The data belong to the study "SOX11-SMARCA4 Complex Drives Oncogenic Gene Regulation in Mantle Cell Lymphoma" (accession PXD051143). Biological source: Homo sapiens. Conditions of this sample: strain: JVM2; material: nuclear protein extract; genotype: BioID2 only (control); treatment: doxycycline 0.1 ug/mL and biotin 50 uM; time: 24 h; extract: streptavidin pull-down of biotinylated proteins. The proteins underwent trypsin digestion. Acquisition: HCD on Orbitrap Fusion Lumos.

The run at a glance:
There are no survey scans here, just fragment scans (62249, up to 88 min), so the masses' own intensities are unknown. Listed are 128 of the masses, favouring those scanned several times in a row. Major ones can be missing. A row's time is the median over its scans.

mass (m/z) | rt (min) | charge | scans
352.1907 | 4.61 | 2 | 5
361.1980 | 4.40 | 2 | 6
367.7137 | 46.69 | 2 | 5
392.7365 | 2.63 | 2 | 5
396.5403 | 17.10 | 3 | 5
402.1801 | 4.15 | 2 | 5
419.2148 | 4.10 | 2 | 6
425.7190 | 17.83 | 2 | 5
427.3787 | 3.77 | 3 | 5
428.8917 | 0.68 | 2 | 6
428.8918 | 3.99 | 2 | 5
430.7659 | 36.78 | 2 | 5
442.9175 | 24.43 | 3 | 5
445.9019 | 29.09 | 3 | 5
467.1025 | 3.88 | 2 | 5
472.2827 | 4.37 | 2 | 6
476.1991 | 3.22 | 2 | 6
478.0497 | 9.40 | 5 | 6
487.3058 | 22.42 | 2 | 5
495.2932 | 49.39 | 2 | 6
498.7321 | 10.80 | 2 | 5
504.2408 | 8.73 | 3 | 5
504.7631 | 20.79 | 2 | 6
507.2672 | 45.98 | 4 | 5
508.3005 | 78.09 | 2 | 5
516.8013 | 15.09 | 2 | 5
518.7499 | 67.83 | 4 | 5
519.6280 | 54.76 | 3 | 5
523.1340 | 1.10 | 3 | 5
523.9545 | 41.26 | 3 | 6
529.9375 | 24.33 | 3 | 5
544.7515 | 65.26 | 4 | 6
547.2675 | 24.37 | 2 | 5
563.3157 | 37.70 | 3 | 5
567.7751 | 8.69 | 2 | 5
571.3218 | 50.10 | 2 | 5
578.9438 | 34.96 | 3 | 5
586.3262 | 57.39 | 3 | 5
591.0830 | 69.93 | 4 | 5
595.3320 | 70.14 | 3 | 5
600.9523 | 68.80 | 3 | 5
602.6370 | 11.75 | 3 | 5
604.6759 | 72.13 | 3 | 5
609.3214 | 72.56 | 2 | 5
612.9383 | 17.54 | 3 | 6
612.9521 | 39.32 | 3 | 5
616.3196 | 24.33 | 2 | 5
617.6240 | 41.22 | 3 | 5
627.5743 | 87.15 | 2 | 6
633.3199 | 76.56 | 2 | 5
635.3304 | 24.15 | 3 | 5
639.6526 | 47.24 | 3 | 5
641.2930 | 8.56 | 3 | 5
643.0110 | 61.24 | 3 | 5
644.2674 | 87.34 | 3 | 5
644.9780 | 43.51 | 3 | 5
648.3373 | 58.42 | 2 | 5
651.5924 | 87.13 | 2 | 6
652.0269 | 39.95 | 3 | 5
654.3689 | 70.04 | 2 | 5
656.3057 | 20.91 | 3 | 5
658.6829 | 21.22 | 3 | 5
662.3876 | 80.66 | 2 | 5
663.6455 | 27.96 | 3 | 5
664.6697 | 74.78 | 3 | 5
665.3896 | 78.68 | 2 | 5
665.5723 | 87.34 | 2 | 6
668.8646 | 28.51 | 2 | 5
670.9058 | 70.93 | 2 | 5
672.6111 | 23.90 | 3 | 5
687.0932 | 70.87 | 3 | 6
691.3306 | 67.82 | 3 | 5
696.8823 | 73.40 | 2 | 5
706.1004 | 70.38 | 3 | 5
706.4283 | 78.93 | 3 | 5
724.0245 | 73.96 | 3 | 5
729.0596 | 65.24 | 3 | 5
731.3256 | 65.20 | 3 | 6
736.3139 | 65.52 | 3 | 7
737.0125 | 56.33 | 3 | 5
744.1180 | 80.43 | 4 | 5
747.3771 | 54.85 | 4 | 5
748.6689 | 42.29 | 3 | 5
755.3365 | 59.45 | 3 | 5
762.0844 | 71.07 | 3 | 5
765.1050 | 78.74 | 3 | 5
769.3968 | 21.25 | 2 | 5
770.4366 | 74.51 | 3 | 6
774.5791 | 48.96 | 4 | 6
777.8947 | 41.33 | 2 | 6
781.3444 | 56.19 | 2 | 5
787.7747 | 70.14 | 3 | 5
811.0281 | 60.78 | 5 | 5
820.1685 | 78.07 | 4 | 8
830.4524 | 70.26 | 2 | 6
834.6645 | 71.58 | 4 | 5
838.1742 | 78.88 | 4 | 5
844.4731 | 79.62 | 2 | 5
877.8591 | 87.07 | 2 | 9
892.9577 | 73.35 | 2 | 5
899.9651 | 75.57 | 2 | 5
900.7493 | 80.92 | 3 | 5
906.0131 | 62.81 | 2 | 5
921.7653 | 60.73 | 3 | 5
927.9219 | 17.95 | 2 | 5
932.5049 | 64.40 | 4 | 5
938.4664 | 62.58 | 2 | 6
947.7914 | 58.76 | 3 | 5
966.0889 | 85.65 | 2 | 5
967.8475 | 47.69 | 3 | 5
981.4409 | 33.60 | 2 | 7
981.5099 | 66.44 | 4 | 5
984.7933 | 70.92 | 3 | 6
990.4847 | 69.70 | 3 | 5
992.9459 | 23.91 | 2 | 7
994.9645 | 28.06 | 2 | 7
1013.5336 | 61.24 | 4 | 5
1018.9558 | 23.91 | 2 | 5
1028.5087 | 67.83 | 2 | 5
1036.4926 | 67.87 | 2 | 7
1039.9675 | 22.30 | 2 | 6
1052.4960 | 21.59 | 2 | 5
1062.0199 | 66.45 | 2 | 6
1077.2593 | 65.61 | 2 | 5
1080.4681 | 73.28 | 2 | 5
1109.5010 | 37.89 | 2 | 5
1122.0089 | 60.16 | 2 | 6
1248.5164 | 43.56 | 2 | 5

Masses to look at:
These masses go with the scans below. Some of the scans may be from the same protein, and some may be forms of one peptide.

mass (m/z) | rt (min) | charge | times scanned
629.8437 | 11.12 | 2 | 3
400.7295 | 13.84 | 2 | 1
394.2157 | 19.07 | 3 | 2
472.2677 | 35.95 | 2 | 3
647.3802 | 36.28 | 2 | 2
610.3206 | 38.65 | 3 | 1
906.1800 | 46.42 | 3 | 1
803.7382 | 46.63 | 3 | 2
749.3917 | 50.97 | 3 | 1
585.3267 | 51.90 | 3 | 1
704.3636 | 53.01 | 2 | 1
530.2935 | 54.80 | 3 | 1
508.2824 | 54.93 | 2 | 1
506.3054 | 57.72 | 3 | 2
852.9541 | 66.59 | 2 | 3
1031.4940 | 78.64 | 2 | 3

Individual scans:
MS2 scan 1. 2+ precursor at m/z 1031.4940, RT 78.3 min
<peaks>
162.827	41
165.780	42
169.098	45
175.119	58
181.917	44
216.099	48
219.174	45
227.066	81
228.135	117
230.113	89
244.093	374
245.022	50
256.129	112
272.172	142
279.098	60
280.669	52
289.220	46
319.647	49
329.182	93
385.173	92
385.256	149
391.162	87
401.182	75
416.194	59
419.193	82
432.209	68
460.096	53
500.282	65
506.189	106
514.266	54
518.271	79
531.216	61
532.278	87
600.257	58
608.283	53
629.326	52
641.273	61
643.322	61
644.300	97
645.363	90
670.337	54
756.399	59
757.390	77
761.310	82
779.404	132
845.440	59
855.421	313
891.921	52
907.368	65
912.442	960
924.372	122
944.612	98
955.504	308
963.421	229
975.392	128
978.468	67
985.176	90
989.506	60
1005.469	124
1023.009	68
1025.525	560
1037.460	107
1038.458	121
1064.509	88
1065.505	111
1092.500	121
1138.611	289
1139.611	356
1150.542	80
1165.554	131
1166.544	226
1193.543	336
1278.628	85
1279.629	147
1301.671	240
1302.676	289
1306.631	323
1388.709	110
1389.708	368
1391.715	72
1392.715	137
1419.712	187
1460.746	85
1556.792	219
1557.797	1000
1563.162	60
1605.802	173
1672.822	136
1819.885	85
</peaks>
Matched peaks: y1+ at 175.119, y2+ at 272.172, y3+ at 385.256, y4+ at 500.282, y5+ at 629.326, y7+ at 855.421, y8+ at 912.442, y9+ at 1025.525, y10+ at 1138.611, y11+ at 1301.671, y12+ at 1388.709, y14+ at 1556.792, b2+ at 244.093, b3+ at 391.162, b4+ at 506.189, b7+ at 761.310, b8+ at 924.372, b9+ at 1037.460, b10+ at 1150.542, b2-NH3+ at 227.066, a2+ at 216.099, PAS internal at 256.129, PASY internal at 419.193, PASYI internal at 532.278, PASYII internal at 645.363, b9+ isotope at 1038.458, y10+ isotope at 1139.611, y11+ isotope at 1302.676
Possible peptides: {"DQFDPASYIIGPEEDLPR": "very strong, 99%"}

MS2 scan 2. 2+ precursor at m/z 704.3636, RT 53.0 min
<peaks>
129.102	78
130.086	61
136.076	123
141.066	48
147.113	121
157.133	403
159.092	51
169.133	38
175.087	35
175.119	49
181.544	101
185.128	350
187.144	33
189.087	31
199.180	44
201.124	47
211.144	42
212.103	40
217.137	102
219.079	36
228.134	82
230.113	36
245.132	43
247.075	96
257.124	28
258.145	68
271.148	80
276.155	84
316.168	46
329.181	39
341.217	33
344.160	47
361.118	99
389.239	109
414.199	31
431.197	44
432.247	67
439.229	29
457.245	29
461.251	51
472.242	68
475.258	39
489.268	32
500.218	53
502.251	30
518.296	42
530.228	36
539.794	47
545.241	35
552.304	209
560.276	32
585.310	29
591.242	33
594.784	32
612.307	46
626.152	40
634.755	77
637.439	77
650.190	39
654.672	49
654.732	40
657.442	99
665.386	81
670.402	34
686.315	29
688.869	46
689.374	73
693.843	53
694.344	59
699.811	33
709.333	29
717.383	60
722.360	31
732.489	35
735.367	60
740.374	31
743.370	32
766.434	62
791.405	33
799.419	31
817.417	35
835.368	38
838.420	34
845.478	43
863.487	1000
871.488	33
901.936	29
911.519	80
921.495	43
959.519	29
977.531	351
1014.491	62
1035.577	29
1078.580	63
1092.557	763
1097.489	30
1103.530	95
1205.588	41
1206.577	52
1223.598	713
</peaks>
Matched peaks: y1+ at 147.113, y2+ at 276.155, y3+ at 389.239, y4+ at 552.304, y5+ at 665.386, y6+ at 766.434, y7+ at 863.487, y7++ at 432.247, y8+ at 977.531, y8++ at 489.268, y9+ at 1092.557, y10+ at 1223.598, y10++ at 612.307, b2+ at 185.128, b3+ at 316.168, b4+ at 431.197, b5+ at 545.241, y1-H2O+ at 129.102, y1-NH3+ at 130.086, y2-H2O+ at 258.145, y7-H2O+ at 845.478, y8-H2O+ at 959.519, y10-H2O+ at 1205.588, y10-NH3+ at 1206.577, b8-H2O+ at 838.420, a2+ at 157.133, NP internal at 212.103, LM-CO internal at 217.137, MD-CO internal at 219.079, LM internal at 245.132, MD internal at 247.075, MDN internal at 361.118, PTLY internal at 475.258, PTLYLE internal at 717.383, immonium Y at 136.076
Possible peptides: {"ALMDNPTLYLEK": "very strong, 99%"}

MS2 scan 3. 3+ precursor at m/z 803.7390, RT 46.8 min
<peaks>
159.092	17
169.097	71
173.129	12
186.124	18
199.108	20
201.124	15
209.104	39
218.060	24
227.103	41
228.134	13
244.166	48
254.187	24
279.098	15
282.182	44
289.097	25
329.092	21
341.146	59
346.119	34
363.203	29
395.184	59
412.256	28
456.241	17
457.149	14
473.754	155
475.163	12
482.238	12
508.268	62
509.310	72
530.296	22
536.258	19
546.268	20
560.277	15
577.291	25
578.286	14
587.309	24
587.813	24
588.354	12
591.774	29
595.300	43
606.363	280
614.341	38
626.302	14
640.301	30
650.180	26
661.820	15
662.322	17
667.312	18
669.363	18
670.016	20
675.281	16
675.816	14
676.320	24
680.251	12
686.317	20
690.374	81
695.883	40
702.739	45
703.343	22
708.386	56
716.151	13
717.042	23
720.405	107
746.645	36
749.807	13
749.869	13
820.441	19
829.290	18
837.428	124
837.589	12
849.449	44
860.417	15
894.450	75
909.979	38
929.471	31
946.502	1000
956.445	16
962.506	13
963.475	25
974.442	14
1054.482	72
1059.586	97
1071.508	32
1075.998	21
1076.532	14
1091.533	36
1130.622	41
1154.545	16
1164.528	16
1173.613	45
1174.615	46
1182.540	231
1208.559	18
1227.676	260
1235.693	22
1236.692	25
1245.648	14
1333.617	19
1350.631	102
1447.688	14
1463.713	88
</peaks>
Matched peaks: y2+ at 244.166, y4+ at 412.256, y5+ at 509.310, y6+ at 606.363, y7+ at 720.405, y8+ at 849.449, y9+ at 946.502, y9++ at 473.754, y10+ at 1059.586, y10++ at 530.296, y11+ at 1130.622, y12+ at 1227.676, y12++ at 614.341, b2+ at 209.104, b3+ at 395.184, b4+ at 508.268, b5+ at 595.300, b6+ at 708.386, b7+ at 837.428, b8+ at 894.450, b9+ at 1054.482, b10+ at 1182.540, b10++ at 591.774, b11++ at 640.301, b12+ at 1350.631, b12++ at 675.816, b13+ at 1463.713, y9-NH3+ at 929.471, y13-H2O++ at 669.363, y14-NH3++ at 749.869, b5-H2O+ at 577.291, b6-H2O+ at 690.374, b10-H2O+ at 1164.528, b12-NH3++ at 667.312, a10+ at 1154.545, PA internal at 169.097, LS-CO internal at 173.129, PE-CO internal at 199.108, LS internal at 201.124, GC(cam) internal at 218.060, PE internal at 227.103, PAI internal at 282.182, C(cam)Q internal at 289.097, PEN internal at 341.146, GC(cam)Q internal at 346.119, PPPA internal at 363.203, EGC(cam)Q internal at 475.163, immonium W at 159.092
Possible peptides: {"AHWLSIEGC(cam)QPAIPENPPPAPK": "very strong, 99%"}

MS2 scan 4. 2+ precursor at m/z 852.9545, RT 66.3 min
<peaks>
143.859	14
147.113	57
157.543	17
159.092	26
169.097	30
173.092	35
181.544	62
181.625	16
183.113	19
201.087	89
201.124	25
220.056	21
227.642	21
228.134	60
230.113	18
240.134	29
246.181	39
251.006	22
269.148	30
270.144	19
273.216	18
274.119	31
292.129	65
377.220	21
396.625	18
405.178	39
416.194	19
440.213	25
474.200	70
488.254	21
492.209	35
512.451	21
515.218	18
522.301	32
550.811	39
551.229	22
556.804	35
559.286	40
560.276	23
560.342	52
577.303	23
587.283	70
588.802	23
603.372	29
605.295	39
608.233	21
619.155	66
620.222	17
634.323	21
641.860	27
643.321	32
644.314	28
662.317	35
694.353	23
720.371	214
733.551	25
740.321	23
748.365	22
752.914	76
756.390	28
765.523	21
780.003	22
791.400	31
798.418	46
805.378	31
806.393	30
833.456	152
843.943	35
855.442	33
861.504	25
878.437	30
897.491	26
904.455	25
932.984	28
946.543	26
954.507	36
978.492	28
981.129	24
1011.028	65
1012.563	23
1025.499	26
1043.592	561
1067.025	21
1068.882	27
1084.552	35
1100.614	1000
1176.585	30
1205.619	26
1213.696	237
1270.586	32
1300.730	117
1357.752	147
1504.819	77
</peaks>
Matched peaks: y1+ at 147.113, y2+ at 246.181, y5+ at 560.342, y6+ at 720.371, y7+ at 833.456, y8+ at 946.543, y9+ at 1043.592, y9++ at 522.301, y10+ at 1100.614, y10++ at 550.811, y11+ at 1213.696, y12+ at 1300.730, y13+ at 1357.752, y14+ at 1504.819, y14++ at 752.914, b2+ at 201.087, b4+ at 405.178, b5+ at 492.209, b6+ at 605.295, b7+ at 662.317, y12-H2O++ at 641.860, b5-H2O+ at 474.200, b6-H2O+ at 587.283, a2+ at 173.092, a6+ at 577.303, a7+ at 634.323, p-H2O++ at 843.943, SL-H2O internal at 183.113, SL internal at 201.124, QV internal at 228.134, FGS-H2O internal at 274.119, FGS internal at 292.129
Possible peptides: {"AEFGSLGPLLC(cam)SQVVK": "very strong, 99%"}

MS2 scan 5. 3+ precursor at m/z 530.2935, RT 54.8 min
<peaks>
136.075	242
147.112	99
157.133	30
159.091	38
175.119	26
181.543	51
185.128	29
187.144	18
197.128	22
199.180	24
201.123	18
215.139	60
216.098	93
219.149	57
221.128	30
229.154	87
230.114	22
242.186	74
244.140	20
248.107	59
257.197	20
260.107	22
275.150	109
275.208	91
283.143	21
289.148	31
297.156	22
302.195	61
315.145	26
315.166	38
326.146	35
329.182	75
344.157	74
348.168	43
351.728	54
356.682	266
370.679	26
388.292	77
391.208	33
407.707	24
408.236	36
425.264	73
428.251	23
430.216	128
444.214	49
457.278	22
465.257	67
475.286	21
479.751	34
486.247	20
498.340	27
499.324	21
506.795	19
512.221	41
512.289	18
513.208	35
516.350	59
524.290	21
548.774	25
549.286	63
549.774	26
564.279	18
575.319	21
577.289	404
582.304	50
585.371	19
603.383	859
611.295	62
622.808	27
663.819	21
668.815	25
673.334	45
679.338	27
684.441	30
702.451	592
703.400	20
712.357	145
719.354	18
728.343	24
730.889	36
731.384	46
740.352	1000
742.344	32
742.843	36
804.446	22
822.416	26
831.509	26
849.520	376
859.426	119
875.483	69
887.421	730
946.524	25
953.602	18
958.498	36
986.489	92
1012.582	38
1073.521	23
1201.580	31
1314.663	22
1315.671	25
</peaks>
Matched peaks: y1+ at 147.112, y2+ at 275.208, y3+ at 388.292, y4+ at 516.350, y5+ at 603.383, y5++ at 302.195, y6+ at 702.451, y6++ at 351.728, y7+ at 849.520, y7++ at 425.264, y8+ at 1012.582, y8++ at 506.795, b2+ at 244.140, b3+ at 391.208, b4+ at 577.289, b4++ at 289.148, b5+ at 740.352, b5++ at 370.679, b6+ at 887.421, b6++ at 444.214, b7+ at 986.489, b8+ at 1073.521, b9+ at 1201.580, b10+ at 1314.663, y2-H2O+ at 257.197, y4-H2O+ at 498.340, y4-NH3+ at 499.324, y5-H2O+ at 585.371, y6-H2O+ at 684.441, y7-H2O+ at 831.509, a5+ at 712.357, a6+ at 859.426, a7+ at 958.498, p-H2O+++ at 524.290, SQ internal at 216.098, LK internal at 242.186, VSQ-H2O internal at 297.156, VSQ internal at 315.166, SQL internal at 329.182, VSQL internal at 428.251, SQLK internal at 457.278, immonium Y at 136.075, immonium W at 159.091, b10+ isotope at 1315.671
Possible peptides: {"SRFWYFVSQLKK": "very strong, 99%"}

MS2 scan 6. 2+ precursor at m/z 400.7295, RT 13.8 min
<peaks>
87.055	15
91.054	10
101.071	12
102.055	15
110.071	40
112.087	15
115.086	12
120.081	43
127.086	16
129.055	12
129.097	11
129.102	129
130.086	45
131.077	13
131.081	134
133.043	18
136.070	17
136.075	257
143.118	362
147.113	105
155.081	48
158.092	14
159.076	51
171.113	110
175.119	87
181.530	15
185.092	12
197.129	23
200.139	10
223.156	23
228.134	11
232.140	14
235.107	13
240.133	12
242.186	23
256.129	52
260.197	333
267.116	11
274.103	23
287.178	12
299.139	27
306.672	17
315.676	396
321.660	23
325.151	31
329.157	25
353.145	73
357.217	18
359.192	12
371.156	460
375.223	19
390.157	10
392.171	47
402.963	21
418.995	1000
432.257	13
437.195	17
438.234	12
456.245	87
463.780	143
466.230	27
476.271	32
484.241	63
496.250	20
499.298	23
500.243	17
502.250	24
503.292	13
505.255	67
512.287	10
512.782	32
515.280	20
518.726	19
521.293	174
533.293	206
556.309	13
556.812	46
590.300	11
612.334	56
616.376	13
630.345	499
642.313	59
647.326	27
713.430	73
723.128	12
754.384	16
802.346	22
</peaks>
Matched peaks: y1+ at 147.113, y2+ at 260.197, y3+ at 375.223, y4+ at 476.271, y5+ at 533.293, y6+ at 630.345, y6++ at 315.676, b2+ at 171.113, y1-H2O+ at 129.102, y1-NH3+ at 130.086, y2-H2O+ at 242.186, y3-H2O+ at 357.217, y5-H2O+ at 515.280, y6-H2O+ at 612.334, y6-H2O++ at 306.672, a2+ at 143.118, PGT internal at 256.129, GTD internal at 274.103, PGTD internal at 371.156, PGTDL internal at 484.241
Possible peptides: {"AVPGTDLK": "very strong, 99%"}
Probably co-isolated: YYAC(cam)HLC(cam)GR [z=3] - y1+ at 175.119, y2+ at 232.140, y3+ at 392.171, y4+ at 505.255, y5+ at 642.313, y6+ at 802.346

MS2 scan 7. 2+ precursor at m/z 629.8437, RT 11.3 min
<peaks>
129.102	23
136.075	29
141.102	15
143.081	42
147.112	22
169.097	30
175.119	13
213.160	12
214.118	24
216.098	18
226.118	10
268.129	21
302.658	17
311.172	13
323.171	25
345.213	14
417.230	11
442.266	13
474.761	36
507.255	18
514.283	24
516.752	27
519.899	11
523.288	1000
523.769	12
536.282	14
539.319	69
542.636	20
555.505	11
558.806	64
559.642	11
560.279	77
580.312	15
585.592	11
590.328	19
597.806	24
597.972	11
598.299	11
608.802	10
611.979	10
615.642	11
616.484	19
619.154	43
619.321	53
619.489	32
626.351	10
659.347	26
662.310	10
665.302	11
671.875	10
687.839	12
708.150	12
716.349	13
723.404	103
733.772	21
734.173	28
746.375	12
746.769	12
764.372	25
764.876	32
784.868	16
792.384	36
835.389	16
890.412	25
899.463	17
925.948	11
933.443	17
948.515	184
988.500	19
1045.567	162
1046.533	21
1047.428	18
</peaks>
Matched peaks: y1+ at 147.112, y3+ at 345.213, y4+ at 442.266, y5+ at 539.319, y6+ at 626.351, y7+ at 723.404, y9+ at 948.515, y9++ at 474.761, y10+ at 1045.567, y10++ at 523.288, y11++ at 558.806, b2+ at 143.081, b3+ at 214.118, b4+ at 311.172, b6+ at 536.282, y1-H2O+ at 129.102, y8-H2O++ at 417.230, y10-H2O++ at 514.283, AP-CO internal at 141.102, AP internal at 169.097, PQ internal at 226.118, PPQ internal at 323.171, PPQPS internal at 507.255
Possible peptides: {"AAAPPQPSPPPTK": "very strong, 99%"}

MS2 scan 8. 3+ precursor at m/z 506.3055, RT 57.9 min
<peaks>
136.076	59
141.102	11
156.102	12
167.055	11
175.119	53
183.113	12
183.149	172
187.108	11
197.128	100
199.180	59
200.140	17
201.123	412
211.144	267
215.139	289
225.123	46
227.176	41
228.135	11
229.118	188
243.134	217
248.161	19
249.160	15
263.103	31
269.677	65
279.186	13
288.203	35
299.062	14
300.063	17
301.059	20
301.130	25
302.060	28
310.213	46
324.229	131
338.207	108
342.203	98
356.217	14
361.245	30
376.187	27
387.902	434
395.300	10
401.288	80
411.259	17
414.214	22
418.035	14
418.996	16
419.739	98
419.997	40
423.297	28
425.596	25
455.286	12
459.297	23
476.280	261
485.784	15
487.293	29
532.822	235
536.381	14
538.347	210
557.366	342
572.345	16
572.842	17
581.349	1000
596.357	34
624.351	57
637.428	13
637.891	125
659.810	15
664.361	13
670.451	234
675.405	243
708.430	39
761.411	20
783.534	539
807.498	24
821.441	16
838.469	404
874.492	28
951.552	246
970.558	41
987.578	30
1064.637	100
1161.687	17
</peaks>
Matched peaks: y1+ at 175.119, y2+ at 288.203, y3+ at 401.288, y4+ at 538.347, y4++ at 269.677, y5+ at 675.405, y5++ at 338.207, y6+ at 838.469, y6++ at 419.739, y7+ at 951.552, y7++ at 476.280, y8+ at 1064.637, y8++ at 532.822, y9+ at 1161.687, y9++ at 581.349, y9+++ at 387.902, y10++ at 637.891, y10+++ at 425.596, b2+ at 243.134, b3+ at 356.217, y6-NH3+ at 821.441, b2-H2O+ at 225.123, a2+ at 215.139, LP-CO internal at 183.149, LL-CO internal at 199.180, LP internal at 211.144, LL internal at 227.176, YH internal at 301.130, LLP internal at 324.229, IYH internal at 414.214, PLIY internal at 487.293, PLIYH internal at 624.351, PLIYHH internal at 761.411, immonium Y at 136.076
Possible peptides: {"ELLPLIYHHLLR": "very strong, 99%"}
Probably co-isolated: DILLPVITK [z=2] - b2+ at 229.118, y2+ at 248.161, b3+ at 342.203, y3+ at 361.245, b4+ at 455.286, y5+ at 557.366, y6+ at 670.451, y7+ at 783.534

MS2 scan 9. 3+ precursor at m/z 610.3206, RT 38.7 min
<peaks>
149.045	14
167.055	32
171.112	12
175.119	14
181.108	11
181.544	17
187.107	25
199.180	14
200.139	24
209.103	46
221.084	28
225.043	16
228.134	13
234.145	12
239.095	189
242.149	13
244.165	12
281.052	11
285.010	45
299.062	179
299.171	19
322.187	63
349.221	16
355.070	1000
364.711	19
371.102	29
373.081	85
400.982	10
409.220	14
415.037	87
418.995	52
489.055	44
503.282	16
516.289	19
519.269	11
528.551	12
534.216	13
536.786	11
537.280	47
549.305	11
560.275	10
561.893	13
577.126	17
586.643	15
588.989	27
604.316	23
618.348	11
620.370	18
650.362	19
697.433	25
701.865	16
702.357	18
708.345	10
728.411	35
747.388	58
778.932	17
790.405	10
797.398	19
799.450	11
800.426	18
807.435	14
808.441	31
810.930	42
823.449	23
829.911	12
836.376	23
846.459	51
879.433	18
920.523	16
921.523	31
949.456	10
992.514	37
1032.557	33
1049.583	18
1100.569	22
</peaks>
Matched peaks: y2+ at 234.145, y6+ at 618.348, y7+ at 747.388, y8+ at 846.459, y9+ at 1032.557, y14++ at 810.930, y15+++ at 586.643, b2+ at 209.103, b4+ at 409.220, b5+ at 537.280, b6+ at 650.362, b7+ at 797.398, y12-H2O++ at 701.865, y12-NH3++ at 702.357, y14-CH4SO++ at 778.932, b5-H2O+ at 519.269, a2+ at 181.108, p-CH4SO+++ at 588.989, p-H2O+++ at 604.316
Possible peptides: {"AHSIQIM(ox)K(cm)VEEIAASK": "weak, 40%", "other": "weak, 60%"}

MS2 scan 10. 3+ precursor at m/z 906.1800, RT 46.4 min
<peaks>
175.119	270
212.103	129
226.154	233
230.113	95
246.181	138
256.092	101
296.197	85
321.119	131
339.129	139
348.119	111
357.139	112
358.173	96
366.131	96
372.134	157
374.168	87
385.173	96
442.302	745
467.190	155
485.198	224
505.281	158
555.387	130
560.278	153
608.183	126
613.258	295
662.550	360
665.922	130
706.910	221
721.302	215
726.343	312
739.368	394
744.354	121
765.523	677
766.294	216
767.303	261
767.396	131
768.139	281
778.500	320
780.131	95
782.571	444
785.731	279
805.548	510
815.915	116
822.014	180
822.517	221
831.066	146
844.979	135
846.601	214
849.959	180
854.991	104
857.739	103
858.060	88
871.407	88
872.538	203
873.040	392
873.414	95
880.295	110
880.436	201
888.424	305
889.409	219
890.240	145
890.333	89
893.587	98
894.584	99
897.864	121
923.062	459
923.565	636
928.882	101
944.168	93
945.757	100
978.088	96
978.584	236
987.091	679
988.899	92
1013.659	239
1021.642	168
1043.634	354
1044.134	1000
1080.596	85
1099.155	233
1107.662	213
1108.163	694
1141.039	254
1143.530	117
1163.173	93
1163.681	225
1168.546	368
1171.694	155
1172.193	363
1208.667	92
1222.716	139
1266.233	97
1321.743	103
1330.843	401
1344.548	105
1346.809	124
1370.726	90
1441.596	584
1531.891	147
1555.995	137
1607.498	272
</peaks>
Matched peaks: y2+ at 246.181, y4+ at 442.302, y5+ at 555.387, y7+ at 765.523, y8+ at 893.587, y9+ at 1021.642, y12+ at 1330.843, y12++ at 665.922, y14+ at 1555.995, y14++ at 778.500, y15++ at 822.014, y16++ at 872.538, y17++ at 923.062, y18++ at 987.091, y19++ at 1043.634, y20++ at 1107.662, y21++ at 1171.694, b7+ at 744.354, y18-H2O++ at 978.088, y18-NH3++ at 978.584, y20-NH3++ at 1099.155, y21-NH3++ at 1163.173, b3-H2O+ at 256.092, b4-H2O+ at 357.139, b5-H2O+ at 485.198, b6-H2O+ at 613.258, b7-H2O+ at 726.343, b11-H2O+ at 1143.530, PVV internal at 296.197, TQQ internal at 358.173, GSTQ internal at 374.168, y15++ isotope at 822.517, y16++ isotope at 873.040, y8+ isotope at 894.584, y17++ isotope at 923.565, y21-NH3++ isotope at 1163.681, y21++ isotope at 1172.193
Possible peptides: {"EGSTQQLQTTSPKPLVQQPILPVVK": "very strong, 99%"}

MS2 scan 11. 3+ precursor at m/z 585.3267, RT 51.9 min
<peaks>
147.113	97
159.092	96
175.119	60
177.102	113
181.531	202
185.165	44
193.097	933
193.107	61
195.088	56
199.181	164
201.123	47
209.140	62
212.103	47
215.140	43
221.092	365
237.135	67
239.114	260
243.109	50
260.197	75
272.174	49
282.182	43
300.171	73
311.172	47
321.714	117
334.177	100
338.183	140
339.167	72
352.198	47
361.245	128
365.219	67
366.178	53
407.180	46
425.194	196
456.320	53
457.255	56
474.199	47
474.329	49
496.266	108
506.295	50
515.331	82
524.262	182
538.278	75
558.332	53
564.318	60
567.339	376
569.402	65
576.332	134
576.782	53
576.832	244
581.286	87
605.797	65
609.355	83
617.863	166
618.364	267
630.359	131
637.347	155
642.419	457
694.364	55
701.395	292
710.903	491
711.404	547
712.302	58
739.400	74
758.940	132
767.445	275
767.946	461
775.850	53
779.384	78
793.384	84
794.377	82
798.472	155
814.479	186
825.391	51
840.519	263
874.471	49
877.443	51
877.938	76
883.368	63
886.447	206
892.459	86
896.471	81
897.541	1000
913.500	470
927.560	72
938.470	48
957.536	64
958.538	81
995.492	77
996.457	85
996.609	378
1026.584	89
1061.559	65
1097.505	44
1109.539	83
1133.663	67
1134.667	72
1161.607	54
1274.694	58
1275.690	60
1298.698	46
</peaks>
Matched peaks: y1+ at 147.113, y2+ at 260.197, y3+ at 361.245, y4+ at 474.329, y6+ at 642.419, y6++ at 321.714, y8+ at 840.519, y9+ at 897.541, y10+ at 996.609, y11+ at 1133.663, y11++ at 567.339, y12++ at 617.863, y13++ at 710.903, y14++ at 767.445, b2+ at 221.092, b3+ at 334.177, y4-H2O+ at 456.320, y11-H2O++ at 558.332, y12-NH3++ at 609.355, a2+ at 193.097, HV-CO internal at 209.140, IT internal at 215.140, HV internal at 237.135, TH internal at 239.114, IW-CO internal at 272.174, PAI internal at 282.182, IW internal at 300.171, THV internal at 338.183, WTH-H2O internal at 407.180, WTH internal at 425.194, WTHV internal at 524.262, IWTH internal at 538.278, immonium W at 159.092, y13++ isotope at 711.404, y14++ isotope at 767.946, y11+ isotope at 1134.667
Possible peptides: {"GYIWTHVGPTPAITIK": "very strong, 99%"}

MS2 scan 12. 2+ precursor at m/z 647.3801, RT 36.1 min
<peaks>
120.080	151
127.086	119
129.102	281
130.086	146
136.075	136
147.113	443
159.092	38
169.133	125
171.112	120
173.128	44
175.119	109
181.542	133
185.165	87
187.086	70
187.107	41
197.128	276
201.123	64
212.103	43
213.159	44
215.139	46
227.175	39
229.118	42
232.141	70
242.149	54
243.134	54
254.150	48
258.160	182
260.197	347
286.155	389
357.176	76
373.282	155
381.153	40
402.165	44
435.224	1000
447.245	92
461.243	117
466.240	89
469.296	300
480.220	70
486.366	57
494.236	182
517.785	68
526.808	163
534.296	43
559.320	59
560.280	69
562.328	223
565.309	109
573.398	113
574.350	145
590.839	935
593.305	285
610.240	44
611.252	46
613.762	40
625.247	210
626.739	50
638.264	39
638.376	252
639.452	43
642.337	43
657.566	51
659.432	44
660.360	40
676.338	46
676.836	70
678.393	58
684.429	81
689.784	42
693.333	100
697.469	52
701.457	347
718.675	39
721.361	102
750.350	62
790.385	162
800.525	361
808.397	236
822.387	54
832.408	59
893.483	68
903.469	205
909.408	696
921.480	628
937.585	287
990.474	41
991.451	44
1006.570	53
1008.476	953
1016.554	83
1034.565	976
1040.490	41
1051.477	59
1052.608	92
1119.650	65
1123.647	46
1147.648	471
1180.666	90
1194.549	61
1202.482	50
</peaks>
Matched peaks: y1+ at 147.113, y2+ at 260.197, y3+ at 373.282, y4+ at 486.366, y5+ at 573.398, y6+ at 701.457, y7+ at 800.525, y8+ at 937.585, y8++ at 469.296, y9+ at 1052.608, y9++ at 526.808, y10+ at 1123.647, y10++ at 562.328, y11+ at 1180.666, y11++ at 590.839, b2+ at 171.112, b3+ at 242.149, b4+ at 357.176, b5+ at 494.236, b6+ at 593.305, b7+ at 721.361, b8+ at 808.397, b9+ at 921.480, b9++ at 461.243, b10+ at 1034.565, b10++ at 517.785, b11+ at 1147.648, y1-H2O+ at 129.102, y1-NH3+ at 130.086, y6-NH3+ at 684.429, b8-H2O+ at 790.385, b9-H2O+ at 903.469, b10-H2O+ at 1016.554, a5+ at 466.240, a6+ at 565.309, a9+ at 893.483, a10+ at 1006.570, a11+ at 1119.650, p-H2O++ at 638.376, SL-CO internal at 173.128, SL internal at 201.123, LL internal at 227.175, GADH internal at 381.153, DHVQ internal at 480.220
Possible peptides: {"IGADHVQSLLLK": "very strong, 99%"}

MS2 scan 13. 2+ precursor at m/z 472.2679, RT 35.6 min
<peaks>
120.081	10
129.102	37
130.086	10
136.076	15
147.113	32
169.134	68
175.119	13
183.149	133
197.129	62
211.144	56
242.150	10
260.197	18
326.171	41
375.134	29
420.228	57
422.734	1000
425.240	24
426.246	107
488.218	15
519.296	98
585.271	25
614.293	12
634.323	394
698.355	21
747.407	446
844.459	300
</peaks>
Matched peaks: y1+ at 147.113, y2+ at 260.197, y3+ at 420.228, y4+ at 519.296, y5+ at 634.323, y6+ at 747.407, y7+ at 844.459, y7++ at 422.734, b2+ at 197.129, b4+ at 425.240, y1-H2O+ at 129.102, y1-NH3+ at 130.086, a2+ at 169.134, PL-CO internal at 183.149, PL internal at 211.144, PLD internal at 326.171, DVC(cam) internal at 375.134, LDVC(cam) internal at 488.218, PLDVC(cam) internal at 585.271, PLDVC(cam)L internal at 698.355
Possible peptides: {"VPLDVC(cam)LK": "very strong, 99%"}

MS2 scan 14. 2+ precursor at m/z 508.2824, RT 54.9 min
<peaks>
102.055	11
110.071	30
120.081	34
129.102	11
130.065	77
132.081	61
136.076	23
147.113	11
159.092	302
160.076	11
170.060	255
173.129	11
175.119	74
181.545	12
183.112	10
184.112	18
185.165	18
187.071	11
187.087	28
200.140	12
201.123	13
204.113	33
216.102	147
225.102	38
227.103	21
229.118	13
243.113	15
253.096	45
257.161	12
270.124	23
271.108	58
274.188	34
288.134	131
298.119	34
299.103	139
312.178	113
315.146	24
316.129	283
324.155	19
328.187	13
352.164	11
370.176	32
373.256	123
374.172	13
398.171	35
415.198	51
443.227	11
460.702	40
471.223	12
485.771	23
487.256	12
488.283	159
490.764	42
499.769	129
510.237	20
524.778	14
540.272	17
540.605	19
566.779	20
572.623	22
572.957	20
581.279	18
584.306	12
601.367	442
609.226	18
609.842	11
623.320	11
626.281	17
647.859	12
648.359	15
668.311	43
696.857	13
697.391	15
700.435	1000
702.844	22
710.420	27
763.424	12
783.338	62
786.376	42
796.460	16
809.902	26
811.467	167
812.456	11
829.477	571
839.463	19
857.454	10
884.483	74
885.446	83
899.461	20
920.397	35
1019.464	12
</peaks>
Matched peaks: y1+ at 175.119, y2+ at 274.188, y3+ at 373.256, y4+ at 488.283, y5+ at 601.367, y6+ at 700.435, y7+ at 829.477, b2+ at 316.129, b3+ at 415.198, y2-NH3+ at 257.161, y7-H2O+ at 811.467, y7-NH3+ at 812.456, b2-H2O+ at 298.119, a2+ at 288.134, p-NH3++ at 499.769, EV-CO internal at 201.123, EV internal at 229.118, VID internal at 328.187, immonium E at 102.055, immonium W at 159.092
Possible peptides: {"WEVIDVVR": "very strong, 99%"}

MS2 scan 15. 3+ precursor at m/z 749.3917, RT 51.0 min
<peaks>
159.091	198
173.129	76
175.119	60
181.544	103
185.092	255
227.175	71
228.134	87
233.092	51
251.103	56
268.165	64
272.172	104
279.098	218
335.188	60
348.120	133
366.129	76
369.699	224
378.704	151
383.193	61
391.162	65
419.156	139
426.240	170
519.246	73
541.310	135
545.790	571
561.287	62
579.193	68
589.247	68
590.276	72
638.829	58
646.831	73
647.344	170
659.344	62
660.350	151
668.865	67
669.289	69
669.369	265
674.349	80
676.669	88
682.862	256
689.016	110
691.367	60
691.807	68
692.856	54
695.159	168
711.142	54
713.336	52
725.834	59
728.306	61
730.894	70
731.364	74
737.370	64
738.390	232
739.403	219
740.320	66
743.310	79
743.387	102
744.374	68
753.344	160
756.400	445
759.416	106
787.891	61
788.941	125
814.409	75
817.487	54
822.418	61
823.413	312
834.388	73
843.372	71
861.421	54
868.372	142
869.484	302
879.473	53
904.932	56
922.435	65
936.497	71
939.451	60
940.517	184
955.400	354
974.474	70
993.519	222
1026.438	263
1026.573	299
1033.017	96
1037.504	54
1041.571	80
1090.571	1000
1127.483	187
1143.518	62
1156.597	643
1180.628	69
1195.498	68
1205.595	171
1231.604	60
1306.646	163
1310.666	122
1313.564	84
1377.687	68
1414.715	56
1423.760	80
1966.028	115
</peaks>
Matched peaks: y1+ at 175.119, y2+ at 272.172, y5+ at 660.350, y6+ at 823.413, y7+ at 936.497, y8+ at 993.519, y9+ at 1090.571, y9++ at 545.790, y10+ at 1205.595, y11+ at 1306.646, y12+ at 1377.687, b5+ at 541.310, b6+ at 669.369, b6++ at 335.188, b7+ at 756.400, b7++ at 378.704, b8+ at 869.484, b9+ at 940.517, b10+ at 1041.571, b11+ at 1156.597, b13+ at 1310.666, b14+ at 1423.760, y6-CH4SO+ at 759.416, y9-CH4SO+ at 1026.573, y13-NH3++ at 737.370, b7-H2O+ at 738.390, b7-H2O++ at 369.699, b8-H2O++ at 426.240, b13-H2O++ at 646.831, p-H2O+++ at 743.387, PGL internal at 268.165, DPGL internal at 383.193
Possible peptides: {"RAEALQSIATDPGLYQM(ox)LPR": "very strong, 99%"}

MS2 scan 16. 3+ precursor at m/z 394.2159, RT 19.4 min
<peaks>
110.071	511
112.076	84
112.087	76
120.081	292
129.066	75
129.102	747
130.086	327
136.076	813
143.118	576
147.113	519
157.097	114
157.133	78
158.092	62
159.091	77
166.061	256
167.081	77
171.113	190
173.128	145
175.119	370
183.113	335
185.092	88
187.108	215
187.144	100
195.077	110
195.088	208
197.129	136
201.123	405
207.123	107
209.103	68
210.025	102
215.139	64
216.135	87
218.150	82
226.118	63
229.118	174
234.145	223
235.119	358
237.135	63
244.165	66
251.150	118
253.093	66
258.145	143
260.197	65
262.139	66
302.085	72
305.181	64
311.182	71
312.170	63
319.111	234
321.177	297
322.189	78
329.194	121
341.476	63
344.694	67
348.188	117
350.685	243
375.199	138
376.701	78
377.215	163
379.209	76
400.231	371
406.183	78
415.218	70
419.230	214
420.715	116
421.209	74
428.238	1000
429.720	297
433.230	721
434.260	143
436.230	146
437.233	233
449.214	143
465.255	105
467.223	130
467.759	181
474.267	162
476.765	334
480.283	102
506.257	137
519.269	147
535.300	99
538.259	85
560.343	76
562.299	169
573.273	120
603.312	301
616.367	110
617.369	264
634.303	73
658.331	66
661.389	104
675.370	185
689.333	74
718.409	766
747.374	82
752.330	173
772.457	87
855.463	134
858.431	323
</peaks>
Matched peaks: y1+ at 147.113, y2+ at 234.145, y3+ at 321.177, y4+ at 434.260, y7+ at 661.389, y8+ at 718.409, y9+ at 855.463, y9++ at 428.238, y10++ at 476.765, b2+ at 229.118, b8+ at 747.374, y1-H2O+ at 129.102, y1-NH3+ at 130.086, y2-H2O+ at 216.135, y7-H2O++ at 322.189, y9-H2O++ at 419.230, y10-H2O++ at 467.759, a2+ at 201.123, PHGGG internal at 406.183, PHGGGL internal at 519.269, immonium H at 110.071
Possible peptides: {"LDPHGGGLLSSK": "very strong, 99%"}

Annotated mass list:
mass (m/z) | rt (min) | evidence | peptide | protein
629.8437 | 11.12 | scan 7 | AAAPPQPSPPPTK | TAF6
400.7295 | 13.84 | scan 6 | AVPGTDLK | DMAP1
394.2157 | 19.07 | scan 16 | LDPHGGGLLSSK | NIPBL
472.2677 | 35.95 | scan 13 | VPLDVC(cam)LK | TAF6
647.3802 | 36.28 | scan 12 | IGADHVQSLLLK | TAF6
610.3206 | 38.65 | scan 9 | AHSIQIM(ox)K(cm)VEEIAASK (only a guess) | RPL18A, if the peptide is right
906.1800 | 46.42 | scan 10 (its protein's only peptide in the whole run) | EGSTQQLQTTSPKPLVQQPILPVVK | RBM26 (rests on one peptide)
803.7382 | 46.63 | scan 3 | AHWLSIEGC(cam)QPAIPENPPPAPK | TAF6
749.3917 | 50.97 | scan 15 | RAEALQSIATDPGLYQM(ox)LPR | TAF6
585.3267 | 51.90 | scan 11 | GYIWTHVGPTPAITIK | GATAD1
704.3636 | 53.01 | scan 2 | ALMDNPTLYLEK | TAF6
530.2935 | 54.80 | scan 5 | SRFWYFVSQLKK | RPL18A
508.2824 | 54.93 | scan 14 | WEVIDVVR | TAF1 (or a close relative)
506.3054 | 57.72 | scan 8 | ELLPLIYHHLLR | TCOF1
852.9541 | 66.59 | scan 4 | AEFGSLGPLLC(cam)SQVVK | TAF6
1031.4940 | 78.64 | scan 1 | DQFDPASYIIGPEEDLPR | GATAD1

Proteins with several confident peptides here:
- Scans 1 and 11: 2 peptides of GATA zinc finger domain-containing protein 1 (GATAD1, Q8WUU5). These scans cover residues 197-214 and 247-262 of its 269 residues.
- Scans 2, 3, 4, 7, 12, 13 and 15: 7 peptides of Transcription initiation factor TFIID subunit 6 (TAF6, P49848). These scans cover residues 125-154, 239-258, 288-299, 418-429, 450-465 and 525-537 of its 677 residues.